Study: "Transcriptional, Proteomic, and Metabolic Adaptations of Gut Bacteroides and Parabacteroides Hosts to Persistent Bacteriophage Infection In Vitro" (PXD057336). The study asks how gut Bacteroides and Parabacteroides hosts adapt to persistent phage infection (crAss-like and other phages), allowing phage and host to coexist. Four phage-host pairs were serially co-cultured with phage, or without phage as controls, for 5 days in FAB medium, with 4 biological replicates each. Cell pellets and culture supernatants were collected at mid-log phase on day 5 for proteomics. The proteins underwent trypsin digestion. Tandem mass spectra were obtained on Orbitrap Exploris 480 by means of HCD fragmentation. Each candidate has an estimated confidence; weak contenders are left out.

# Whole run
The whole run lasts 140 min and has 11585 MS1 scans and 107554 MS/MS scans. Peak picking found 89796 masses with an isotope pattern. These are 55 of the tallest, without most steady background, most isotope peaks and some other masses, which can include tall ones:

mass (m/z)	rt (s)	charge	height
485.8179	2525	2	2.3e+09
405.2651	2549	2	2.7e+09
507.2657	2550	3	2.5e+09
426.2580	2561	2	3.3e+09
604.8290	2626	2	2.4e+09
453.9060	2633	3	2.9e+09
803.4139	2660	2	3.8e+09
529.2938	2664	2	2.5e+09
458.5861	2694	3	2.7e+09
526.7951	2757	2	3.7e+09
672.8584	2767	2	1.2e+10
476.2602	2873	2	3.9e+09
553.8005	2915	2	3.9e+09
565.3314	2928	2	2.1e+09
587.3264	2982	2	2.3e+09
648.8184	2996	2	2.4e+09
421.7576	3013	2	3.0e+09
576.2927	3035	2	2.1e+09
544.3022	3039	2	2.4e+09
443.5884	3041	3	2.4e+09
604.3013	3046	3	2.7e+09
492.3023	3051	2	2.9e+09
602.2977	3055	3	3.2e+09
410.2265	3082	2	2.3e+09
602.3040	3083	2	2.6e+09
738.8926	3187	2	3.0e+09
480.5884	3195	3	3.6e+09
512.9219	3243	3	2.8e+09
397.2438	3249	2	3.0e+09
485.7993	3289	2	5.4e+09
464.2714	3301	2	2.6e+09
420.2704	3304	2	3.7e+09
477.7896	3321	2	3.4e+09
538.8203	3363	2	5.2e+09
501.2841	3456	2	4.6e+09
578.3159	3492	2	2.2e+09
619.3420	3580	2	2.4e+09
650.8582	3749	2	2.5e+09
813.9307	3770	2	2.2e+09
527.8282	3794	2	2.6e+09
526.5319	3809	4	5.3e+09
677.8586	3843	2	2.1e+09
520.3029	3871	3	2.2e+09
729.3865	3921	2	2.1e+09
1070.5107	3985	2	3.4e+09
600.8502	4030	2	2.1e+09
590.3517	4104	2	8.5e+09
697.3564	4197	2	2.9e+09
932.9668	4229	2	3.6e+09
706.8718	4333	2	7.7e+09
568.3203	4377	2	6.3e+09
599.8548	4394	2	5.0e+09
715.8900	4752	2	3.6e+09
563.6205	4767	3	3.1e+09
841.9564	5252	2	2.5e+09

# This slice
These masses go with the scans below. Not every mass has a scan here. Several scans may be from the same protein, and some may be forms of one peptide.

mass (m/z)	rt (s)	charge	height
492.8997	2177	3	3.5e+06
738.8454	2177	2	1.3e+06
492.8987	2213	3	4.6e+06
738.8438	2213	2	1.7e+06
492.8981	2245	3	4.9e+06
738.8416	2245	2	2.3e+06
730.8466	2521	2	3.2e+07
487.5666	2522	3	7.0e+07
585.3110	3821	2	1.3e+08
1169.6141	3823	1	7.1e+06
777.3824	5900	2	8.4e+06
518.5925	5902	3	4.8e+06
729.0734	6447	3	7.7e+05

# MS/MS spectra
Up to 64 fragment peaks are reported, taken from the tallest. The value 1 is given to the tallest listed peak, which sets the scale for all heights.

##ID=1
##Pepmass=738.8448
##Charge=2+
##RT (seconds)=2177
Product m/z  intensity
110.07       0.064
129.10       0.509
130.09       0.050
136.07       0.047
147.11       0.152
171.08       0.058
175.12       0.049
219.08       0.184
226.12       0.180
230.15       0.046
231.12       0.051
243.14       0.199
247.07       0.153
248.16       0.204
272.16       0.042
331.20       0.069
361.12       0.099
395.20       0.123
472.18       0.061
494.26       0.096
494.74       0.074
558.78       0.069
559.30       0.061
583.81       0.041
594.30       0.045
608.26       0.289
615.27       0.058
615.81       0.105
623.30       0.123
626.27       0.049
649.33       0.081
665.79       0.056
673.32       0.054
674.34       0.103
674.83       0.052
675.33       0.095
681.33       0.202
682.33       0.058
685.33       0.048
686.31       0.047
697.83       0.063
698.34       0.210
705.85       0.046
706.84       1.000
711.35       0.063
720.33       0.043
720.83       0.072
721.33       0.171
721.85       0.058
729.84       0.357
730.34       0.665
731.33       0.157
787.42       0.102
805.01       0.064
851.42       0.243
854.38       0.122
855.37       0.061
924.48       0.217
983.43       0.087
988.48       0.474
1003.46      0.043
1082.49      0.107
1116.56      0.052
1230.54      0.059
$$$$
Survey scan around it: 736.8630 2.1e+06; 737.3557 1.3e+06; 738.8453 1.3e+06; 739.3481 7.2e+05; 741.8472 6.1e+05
What each peak is: 147.11: y1, 248.16: y2, 395.20: y3, 494.26: y4, 623.30: y5, 851.42: y7, 988.48: y8, 494.74: y8++, 558.78: y9++, 615.81: y10++, 681.33: y11++, 247.07: b2, 361.12: b3, 626.27: b5, 854.38: b7, 983.43: b8, 1082.49: b9, 615.27: b10++, 665.79: b11++, 129.10: y1-H2O, 130.09: y1-NH3, 230.15: y2-H2O, 331.20: y3-CH4SO, 720.33: y6-H2O, 787.42: y7-CH4SO, 924.48: y8-CH4SO, 649.33: y11-CH4SO++, 472.18: b4-NH3, 608.26: b5-H2O, 219.08: a2, 706.84: parent-CH4SO++, 729.84: parent-H2O++, 243.14: NK internal, 110.07: Imm-H
Possible sequences:
- DMNKHIDEVM(ox)TK 0.99
Protein: Inosine-5'-monophosphate dehydrogenase (guaB, A0A3E4KQ92, Bacteroides intestinalis)

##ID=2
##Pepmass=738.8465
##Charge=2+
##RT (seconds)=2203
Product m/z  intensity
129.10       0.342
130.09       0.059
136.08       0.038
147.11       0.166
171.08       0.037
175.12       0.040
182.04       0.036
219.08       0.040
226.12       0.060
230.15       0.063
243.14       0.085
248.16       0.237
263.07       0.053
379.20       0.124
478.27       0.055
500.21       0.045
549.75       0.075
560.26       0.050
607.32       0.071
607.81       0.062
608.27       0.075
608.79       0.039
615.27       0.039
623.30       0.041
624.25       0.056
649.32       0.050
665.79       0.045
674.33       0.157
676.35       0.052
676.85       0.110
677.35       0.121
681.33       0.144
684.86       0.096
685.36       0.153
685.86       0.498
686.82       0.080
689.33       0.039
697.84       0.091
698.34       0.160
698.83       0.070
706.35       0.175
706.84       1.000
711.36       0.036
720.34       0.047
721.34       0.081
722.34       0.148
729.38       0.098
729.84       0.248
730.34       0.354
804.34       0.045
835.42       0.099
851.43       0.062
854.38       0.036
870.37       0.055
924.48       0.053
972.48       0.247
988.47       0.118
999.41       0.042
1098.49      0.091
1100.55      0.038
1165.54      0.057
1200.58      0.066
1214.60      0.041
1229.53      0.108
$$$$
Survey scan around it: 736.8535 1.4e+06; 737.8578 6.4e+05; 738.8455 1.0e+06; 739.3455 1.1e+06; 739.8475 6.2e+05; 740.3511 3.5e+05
Same precursor as scan 1 and at about the same time. A modification may sit on another residue here, which would move the fragments between the two sites. Recurring here: that scan's b10++, b11++, y1, y2 and y11++.
What each peak is: 147.11: y1, 248.16: y2, 379.20: y3, 478.27: y4, 607.32: y5, 722.34: y6, 835.42: y7, 972.48: y8, 1214.60: y10, 607.81: y10++, 681.33: y11++, 263.07: b2, 870.37: b7, 999.41: b8, 500.21: b8++, 1098.49: b9, 549.75: b9++, 1229.53: b10, 615.27: b10++, 665.79: b11++, 129.10: y1-H2O, 130.09: y1-NH3, 230.15: y2-H2O, 624.25: b5-H2O, 706.84: parent-CH4SO++, 729.84: parent-H2O++, 730.34: parent-NH3++
Possible sequences:
- DM(ox)NKHIDEVMTK 0.99
Protein: Inosine-5'-monophosphate dehydrogenase (guaB, A0A3E4KQ92, Bacteroides intestinalis)

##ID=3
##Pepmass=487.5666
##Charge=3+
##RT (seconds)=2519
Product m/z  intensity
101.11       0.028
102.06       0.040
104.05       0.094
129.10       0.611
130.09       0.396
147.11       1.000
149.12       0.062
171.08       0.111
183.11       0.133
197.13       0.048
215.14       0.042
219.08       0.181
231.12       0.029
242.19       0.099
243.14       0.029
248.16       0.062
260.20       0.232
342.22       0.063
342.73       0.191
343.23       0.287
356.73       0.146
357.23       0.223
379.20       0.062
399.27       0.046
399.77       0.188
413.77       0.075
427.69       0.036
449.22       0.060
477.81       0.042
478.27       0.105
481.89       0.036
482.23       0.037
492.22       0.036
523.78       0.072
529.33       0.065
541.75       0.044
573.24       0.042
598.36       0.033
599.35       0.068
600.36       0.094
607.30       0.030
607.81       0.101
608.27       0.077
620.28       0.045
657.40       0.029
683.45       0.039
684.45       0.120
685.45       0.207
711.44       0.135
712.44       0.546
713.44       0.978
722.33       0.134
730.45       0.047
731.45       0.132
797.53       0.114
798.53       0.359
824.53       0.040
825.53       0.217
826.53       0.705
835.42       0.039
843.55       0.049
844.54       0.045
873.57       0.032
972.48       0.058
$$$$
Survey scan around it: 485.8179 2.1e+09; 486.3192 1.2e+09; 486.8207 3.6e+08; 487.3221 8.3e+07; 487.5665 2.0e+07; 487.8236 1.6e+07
Compared with scan 1, this peptide measures about 16.00 Da lighter. Shared peaks include that scan's y1 and y2. Moved by the same mass: scan 1's y3 to 379.20, y4 to 478.27, y5 to 607.30, y7 to 835.42, y8 to 972.48.
What each peak is: 147.11: y1, 248.16: y2, 379.20: y3, 478.27: y4, 607.30: y5, 722.33: y6, 835.42: y7, 972.48: y8, 607.81: y10++, 449.22: y11+++, 427.69: b7++, 492.22: b8++, 541.75: b9++, 129.10: y1-H2O, 130.09: y1-NH3, 231.12: y4-NH3++, 608.27: b5-H2O, 219.08: a2, 481.89: parent-NH3+++, 101.11: Imm-K, 102.06: Imm-E, 104.05: Imm-M
Possible sequences:
- DMNKHIDEVMTK 0.99
Protein: Inosine-5'-monophosphate dehydrogenase (guaB, A0A3E4KQ92, Bacteroides intestinalis)

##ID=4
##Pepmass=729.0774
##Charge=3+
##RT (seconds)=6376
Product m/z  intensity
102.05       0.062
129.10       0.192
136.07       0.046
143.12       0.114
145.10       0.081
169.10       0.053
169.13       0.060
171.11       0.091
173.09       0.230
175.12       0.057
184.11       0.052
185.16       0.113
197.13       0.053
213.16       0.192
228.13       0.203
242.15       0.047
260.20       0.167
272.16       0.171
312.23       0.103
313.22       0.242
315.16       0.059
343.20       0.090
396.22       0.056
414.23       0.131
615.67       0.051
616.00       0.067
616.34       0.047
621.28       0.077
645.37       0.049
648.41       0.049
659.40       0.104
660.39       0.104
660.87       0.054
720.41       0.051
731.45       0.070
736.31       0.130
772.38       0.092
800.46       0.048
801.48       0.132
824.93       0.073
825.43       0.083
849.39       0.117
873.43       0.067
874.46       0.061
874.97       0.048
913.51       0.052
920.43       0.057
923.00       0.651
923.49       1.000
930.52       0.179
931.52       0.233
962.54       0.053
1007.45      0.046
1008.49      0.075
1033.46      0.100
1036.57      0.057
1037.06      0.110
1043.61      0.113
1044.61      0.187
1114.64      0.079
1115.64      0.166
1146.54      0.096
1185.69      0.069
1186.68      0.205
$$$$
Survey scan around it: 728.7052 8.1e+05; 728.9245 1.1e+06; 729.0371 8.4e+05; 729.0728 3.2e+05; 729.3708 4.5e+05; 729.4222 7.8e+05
What each peak is: 175.12: y1, 660.39: y11++, 824.93: y14++, 874.46: y15++, 923.00: y16++, 1036.57: y19++, 171.11: b2, 228.13: b3, 143.12: a2, 102.05: Imm-E, 136.07: Imm-Y, 825.43: y14++ iso1, 923.49: y16++ iso1
Possible sequences:
- IGGIPVVDDERYLVGIVTNR 0.90
Protein: Inosine-5'-monophosphate dehydrogenase (guaB, A0A3E4KQ92, Bacteroides intestinalis)
Probably mixed in: TAVAAIEAAGGSVVKL, charge 2, m/z 728.92; its peaks: 173.09: b2, 260.20: y2, 272.16: b3, 343.20: b4, 414.23: b5, 659.40: y7, 801.48: y9, 930.52: y10, 1043.61: y11, 1114.64: y12

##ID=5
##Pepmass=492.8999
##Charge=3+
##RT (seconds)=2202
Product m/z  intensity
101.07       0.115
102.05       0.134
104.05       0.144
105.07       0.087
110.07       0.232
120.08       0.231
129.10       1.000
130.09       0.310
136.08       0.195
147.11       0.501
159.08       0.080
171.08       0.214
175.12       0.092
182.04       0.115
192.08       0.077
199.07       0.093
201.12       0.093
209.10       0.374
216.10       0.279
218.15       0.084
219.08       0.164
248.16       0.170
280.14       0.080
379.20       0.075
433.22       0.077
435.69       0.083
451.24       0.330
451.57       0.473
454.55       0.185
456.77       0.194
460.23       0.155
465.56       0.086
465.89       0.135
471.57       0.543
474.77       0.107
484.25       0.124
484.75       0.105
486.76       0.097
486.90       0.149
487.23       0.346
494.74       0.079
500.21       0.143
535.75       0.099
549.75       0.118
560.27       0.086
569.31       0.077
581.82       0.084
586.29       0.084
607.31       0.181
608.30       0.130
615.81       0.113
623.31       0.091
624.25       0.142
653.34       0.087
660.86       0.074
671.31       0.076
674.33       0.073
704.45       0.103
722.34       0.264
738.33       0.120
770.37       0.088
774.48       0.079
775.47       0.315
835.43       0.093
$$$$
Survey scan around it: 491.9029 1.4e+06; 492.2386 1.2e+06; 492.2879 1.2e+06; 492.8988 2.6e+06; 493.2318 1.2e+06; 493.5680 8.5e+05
The same neutral mass as scan 2, at another charge and at about the same time. Recurring here: that scan's b8++, b9++, y1, y2, y3, y5, y6 and y7.
What each peak is: 147.11: y1, 248.16: y2, 379.20: y3, 607.31: y5, 722.34: y6, 835.43: y7, 454.55: y11+++, 435.69: b7++, 500.21: b8++, 549.75: b9++, 129.10: y1-H2O, 130.09: y1-NH3, 199.07: b2-CH4SO, 624.25: b5-H2O, 738.33: b6-NH3, 471.57: parent-CH4SO+++, 486.90: parent-H2O+++, 102.05: Imm-E, 104.05: Imm-M, 110.07: Imm-H
Possible sequences:
- DM(ox)NKHIDEVMTK 0.90
- DMNKH(ox)IDEVMTK 0.10
Protein: Inosine-5'-monophosphate dehydrogenase (guaB, A0A3E4KQ92, Bacteroides intestinalis)

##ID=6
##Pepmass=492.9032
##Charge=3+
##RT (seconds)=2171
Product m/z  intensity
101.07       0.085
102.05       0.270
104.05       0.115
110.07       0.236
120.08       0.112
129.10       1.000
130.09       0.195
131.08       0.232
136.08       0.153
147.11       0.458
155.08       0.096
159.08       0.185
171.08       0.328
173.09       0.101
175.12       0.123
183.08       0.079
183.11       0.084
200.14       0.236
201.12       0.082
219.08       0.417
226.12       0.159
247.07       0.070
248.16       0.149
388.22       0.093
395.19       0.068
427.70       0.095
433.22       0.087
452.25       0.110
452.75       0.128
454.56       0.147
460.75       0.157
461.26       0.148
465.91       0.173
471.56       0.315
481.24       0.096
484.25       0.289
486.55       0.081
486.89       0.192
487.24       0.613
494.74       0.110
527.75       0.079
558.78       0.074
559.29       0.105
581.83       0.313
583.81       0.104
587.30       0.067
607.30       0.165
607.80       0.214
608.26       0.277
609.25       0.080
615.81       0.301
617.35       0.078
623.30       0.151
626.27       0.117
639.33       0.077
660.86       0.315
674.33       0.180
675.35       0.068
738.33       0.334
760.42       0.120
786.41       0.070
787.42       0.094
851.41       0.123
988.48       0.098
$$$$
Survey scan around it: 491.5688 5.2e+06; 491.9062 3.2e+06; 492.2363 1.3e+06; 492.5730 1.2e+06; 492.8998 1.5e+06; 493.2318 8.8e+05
Same precursor as scan 5. A modification may sit on another residue here, which would move the fragments between the two sites. Shared peaks include that scan's y1, y2 and y11+++.
What each peak is: 147.11: y1, 248.16: y2, 395.19: y3, 623.30: y5, 738.33: y6, 851.41: y7, 988.48: y8, 494.74: y8++, 558.78: y9++, 615.81: y10++, 454.56: y11+++, 247.07: b2, 626.27: b5, 427.70: b7++, 129.10: y1-H2O, 130.09: y1-NH3, 674.33: y6-CH4SO, 787.42: y7-CH4SO, 583.81: y10-CH4SO++, 607.30: y10-NH3++, 608.26: b5-H2O, 609.25: b5-NH3, 219.08: a2, 471.56: parent-CH4SO+++, 486.89: parent-H2O+++, 102.05: Imm-E, 104.05: Imm-M, 110.07: Imm-H, 607.80: y10-NH3++ iso1
Possible sequences:
- DMNKHIDEVM(ox)TK 0.90
Protein: Inosine-5'-monophosphate dehydrogenase (guaB, A0A3E4KQ92, Bacteroides intestinalis)

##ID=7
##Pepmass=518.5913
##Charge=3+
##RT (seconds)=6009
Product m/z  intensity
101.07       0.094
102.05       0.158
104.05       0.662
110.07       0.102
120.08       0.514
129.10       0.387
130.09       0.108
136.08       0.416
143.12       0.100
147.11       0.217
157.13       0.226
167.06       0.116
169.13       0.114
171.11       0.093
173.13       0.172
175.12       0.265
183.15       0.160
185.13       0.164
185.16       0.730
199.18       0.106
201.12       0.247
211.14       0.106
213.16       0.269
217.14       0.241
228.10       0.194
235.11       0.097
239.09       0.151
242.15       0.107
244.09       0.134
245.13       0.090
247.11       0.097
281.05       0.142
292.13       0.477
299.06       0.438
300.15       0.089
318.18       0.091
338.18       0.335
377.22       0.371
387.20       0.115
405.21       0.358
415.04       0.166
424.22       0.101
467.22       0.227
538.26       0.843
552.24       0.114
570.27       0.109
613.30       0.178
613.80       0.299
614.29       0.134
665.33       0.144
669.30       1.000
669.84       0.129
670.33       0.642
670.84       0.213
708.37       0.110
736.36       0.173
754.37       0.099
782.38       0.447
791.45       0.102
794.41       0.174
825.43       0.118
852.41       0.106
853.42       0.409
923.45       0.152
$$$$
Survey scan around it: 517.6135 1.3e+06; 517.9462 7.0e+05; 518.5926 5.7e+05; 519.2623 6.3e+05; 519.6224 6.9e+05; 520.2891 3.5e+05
What each peak is: 175.12: y1, 338.18: y2, 467.22: y3, 538.26: y4, 669.30: y5, 782.38: y6, 853.42: y7, 228.10: b3-H2O, 754.37: b9-H2O, 244.09: GDA internal, 300.15: DAL internal, 102.05: Imm-E, 104.05: Imm-M, 136.08: Imm-Y
Possible sequences:
- GSTVGDALALMAEYR 0.99
Protein: Inosine-5'-monophosphate dehydrogenase (guaB, A0A3E4KQ92, Bacteroides intestinalis)

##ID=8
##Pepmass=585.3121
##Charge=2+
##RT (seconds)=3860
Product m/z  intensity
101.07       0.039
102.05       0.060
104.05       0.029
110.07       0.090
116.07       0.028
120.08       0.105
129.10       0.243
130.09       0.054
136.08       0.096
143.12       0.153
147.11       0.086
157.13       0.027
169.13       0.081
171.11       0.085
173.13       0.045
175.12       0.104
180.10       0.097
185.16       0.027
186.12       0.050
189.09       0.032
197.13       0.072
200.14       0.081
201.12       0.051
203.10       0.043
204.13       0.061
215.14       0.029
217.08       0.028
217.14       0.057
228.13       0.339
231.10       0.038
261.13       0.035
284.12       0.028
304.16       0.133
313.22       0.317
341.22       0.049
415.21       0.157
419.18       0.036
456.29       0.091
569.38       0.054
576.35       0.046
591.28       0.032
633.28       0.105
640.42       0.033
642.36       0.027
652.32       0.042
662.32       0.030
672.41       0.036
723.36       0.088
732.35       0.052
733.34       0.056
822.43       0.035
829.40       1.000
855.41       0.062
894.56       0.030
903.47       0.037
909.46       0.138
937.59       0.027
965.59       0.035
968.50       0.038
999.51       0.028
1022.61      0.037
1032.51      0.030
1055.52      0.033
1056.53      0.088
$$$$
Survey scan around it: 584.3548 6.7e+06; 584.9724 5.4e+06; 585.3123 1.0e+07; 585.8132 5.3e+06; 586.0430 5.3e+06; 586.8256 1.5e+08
Compared with scan 4, this peptide measures about 1015.60 Da lighter. The peaks in common include scan 4's b2, b3 and y1. Moved by the same mass, divided by the ion's charge: that scan's y16++ to 415.21 (y7++ here).
What each peak is: 175.12: y1, 304.16: y2, 419.18: y3, 633.28: y5, 732.35: y6, 829.40: y7, 415.21: y7++, 999.51: y9, 1056.53: y10, 171.11: b2, 228.13: b3, 341.22: b4, 143.12: a2, 200.14: a3, 313.22: a4, 169.13: PV-CO internal, 197.13: PV internal, 102.05: Imm-E
Possible sequences:
- IGGIPVVDDER 0.99
Protein: Inosine-5'-monophosphate dehydrogenase (guaB, A0A3E4KQ92, Bacteroides intestinalis)

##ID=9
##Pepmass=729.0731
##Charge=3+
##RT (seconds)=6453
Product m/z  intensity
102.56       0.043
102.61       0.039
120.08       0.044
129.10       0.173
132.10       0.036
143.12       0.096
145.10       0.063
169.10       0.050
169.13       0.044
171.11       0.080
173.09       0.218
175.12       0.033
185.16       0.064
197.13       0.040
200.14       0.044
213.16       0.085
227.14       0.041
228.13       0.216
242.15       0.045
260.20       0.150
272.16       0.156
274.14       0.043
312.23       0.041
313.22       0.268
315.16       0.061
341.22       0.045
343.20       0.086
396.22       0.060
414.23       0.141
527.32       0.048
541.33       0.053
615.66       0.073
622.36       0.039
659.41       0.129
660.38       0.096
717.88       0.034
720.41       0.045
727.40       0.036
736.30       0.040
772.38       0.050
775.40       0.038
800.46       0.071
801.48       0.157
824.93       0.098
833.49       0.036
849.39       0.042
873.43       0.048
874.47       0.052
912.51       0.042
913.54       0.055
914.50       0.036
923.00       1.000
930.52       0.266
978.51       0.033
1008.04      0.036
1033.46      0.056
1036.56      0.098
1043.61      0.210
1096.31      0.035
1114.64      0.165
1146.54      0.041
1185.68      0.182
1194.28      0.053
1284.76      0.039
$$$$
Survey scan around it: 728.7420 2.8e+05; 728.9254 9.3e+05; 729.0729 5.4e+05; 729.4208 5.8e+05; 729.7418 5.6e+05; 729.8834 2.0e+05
The same precursor as scan 4. Recurring here: scan 4's b2, b3, y1, y11++, y14++, y15++, y16++ and y19++.
What each peak is: 175.12: y1, 660.38: y11++, 717.88: y12++, 775.40: y13++, 824.93: y14++, 874.47: y15++, 923.00: y16++, 1008.04: y18++, 1036.56: y19++, 171.11: b2, 228.13: b3, 341.22: b4, 143.12: a2, 200.14: a3, 313.22: a4, 315.16: VTN internal
Possible sequences:
- IGGIPVVDDERYLVGIVTNR 0.99
Protein: Inosine-5'-monophosphate dehydrogenase (guaB, A0A3E4KQ92, Bacteroides intestinalis)
Probably mixed in: TAVAAIEAAGGSVVKL, charge 2, m/z 728.92; its peaks: 132.10: y1, 173.09: b2, 260.20: y2, 272.16: b3, 343.20: b4, 414.23: b5, 659.41: y7, 727.40: b8, 801.48: y9, 930.52: y10, 1043.61: y11, 1114.64: y12, 1185.68: y13

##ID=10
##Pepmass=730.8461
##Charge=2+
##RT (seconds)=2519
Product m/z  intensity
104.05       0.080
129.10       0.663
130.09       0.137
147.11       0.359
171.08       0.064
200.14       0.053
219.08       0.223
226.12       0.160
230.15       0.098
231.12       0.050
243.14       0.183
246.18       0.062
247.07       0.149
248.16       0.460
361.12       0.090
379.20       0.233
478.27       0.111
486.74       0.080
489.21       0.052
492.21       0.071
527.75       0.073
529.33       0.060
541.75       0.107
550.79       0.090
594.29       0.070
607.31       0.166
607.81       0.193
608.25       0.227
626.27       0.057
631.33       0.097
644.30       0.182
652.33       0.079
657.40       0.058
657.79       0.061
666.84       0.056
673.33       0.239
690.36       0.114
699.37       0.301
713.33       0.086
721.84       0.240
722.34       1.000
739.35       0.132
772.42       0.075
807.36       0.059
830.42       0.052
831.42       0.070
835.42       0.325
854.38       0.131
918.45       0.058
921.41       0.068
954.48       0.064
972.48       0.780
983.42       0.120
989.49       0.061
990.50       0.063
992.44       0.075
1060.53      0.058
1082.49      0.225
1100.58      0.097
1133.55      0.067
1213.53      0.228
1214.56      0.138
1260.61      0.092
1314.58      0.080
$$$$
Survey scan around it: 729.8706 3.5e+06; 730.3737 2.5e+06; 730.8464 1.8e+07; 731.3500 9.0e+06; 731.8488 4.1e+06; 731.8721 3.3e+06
The same neutral mass as scan 3, in a different charge state and at about the same time. Recurring here: that scan's y2, y3, y4, y5, y6, y7, y8 and y10++.
What each peak is: 147.11: y1, 248.16: y2, 379.20: y3, 478.27: y4, 607.31: y5, 722.34: y6, 835.42: y7, 972.48: y8, 486.74: y8++, 1100.58: y9, 550.79: y9++, 607.81: y10++, 673.33: y11++, 247.07: b2, 361.12: b3, 489.21: b4, 626.27: b5, 739.35: b6, 854.38: b7, 983.42: b8, 492.21: b8++, 1082.49: b9, 541.75: b9++, 1213.53: b10, 1314.58: b11, 657.79: b11++, 129.10: y1-H2O, 130.09: y1-NH3, 230.15: y2-H2O, 954.48: y8-H2O, 219.08: a2, 721.84: parent-H2O++, 243.14: NK internal, 104.05: Imm-M
Possible sequences:
- DMNKHIDEVMTK 0.99
Protein: Inosine-5'-monophosphate dehydrogenase (guaB, A0A3E4KQ92, Bacteroides intestinalis)
Probably mixed in: EAKDM(ox)VDGAPSVVK, charge 2, m/z 731.37; its peaks: 246.18: y2, 529.33: y5, 657.40: y7, 772.42: y8, 1133.55: y11

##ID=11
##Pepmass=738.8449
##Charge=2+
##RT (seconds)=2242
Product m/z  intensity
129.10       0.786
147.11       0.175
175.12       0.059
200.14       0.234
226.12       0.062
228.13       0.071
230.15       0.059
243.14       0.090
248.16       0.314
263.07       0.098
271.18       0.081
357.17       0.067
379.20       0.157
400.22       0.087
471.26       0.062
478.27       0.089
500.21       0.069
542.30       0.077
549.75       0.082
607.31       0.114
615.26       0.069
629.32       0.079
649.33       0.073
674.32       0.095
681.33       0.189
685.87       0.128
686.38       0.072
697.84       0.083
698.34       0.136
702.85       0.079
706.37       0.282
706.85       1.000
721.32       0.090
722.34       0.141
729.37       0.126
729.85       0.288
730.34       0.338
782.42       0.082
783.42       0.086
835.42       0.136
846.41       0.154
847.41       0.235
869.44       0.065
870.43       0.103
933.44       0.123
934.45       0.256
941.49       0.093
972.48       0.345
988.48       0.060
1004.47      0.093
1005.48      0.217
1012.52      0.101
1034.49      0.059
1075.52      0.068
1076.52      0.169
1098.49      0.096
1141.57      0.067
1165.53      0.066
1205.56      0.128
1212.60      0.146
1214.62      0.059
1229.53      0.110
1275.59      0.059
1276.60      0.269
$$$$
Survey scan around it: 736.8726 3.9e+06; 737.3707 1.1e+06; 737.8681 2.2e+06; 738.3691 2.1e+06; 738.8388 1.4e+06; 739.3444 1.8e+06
Same precursor as scan 1. A modification may sit on another residue here, which would move the fragments between the two sites. Shared peaks include that scan's b10++, y1, y2 and y11++.
What each peak is: 147.11: y1, 248.16: y2, 379.20: y3, 478.27: y4, 607.31: y5, 722.34: y6, 835.42: y7, 972.48: y8, 1214.62: y10, 681.33: y11++, 263.07: b2, 500.21: b8++, 1098.49: b9, 549.75: b9++, 1229.53: b10, 615.26: b10++, 129.10: y1-H2O, 230.15: y2-H2O, 649.33: y11-CH4SO++, 1034.49: b9-CH4SO, 1165.53: b10-CH4SO, 706.85: parent-CH4SO++
Possible sequences:
- DM(ox)NKHIDEVMTK 0.99
Protein: Inosine-5'-monophosphate dehydrogenase (guaB, A0A3E4KQ92, Bacteroides intestinalis)
Probably mixed in: AKAEAASPLM(ox)NEAR, charge 2, m/z 737.87; its peaks: 175.12: y1, 200.14: b2, 271.18: b3, 400.22: b4, 471.26: b5, 542.30: b6, 629.32: b7, 846.41: y7, 933.44: y8, 1075.52: y10, 1275.59: y12

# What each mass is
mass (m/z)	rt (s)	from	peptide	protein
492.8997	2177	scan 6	DMNKHIDEVM(ox)TK	guaB
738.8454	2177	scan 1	DMNKHIDEVM(ox)TK	guaB
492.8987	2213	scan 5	DM(ox)NKHIDEVMTK (site uncertain)	guaB
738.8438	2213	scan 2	DM(ox)NKHIDEVMTK	guaB
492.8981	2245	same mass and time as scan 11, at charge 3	DM(ox)NKHIDEVMTK	guaB
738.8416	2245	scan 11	DM(ox)NKHIDEVMTK	guaB
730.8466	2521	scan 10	DMNKHIDEVMTK	guaB
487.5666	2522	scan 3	DMNKHIDEVMTK	guaB
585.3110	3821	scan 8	IGGIPVVDDER	guaB
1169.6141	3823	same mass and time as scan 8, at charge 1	IGGIPVVDDER	guaB
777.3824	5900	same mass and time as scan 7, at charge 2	GSTVGDALALMAEYR	guaB
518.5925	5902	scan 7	GSTVGDALALMAEYR	guaB
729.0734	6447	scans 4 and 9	IGGIPVVDDERYLVGIVTNR	guaB

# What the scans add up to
- Scans 1, 2, 3, 4, 5, 6, 7, 8, 9, 10 and 11: 4 peptides of Inosine-5'-monophosphate dehydrogenase (guaB, A0A3E4KQ92, Bacteroides intestinalis). These scans cover residues 107-141 and 148-159 of its 491 residues.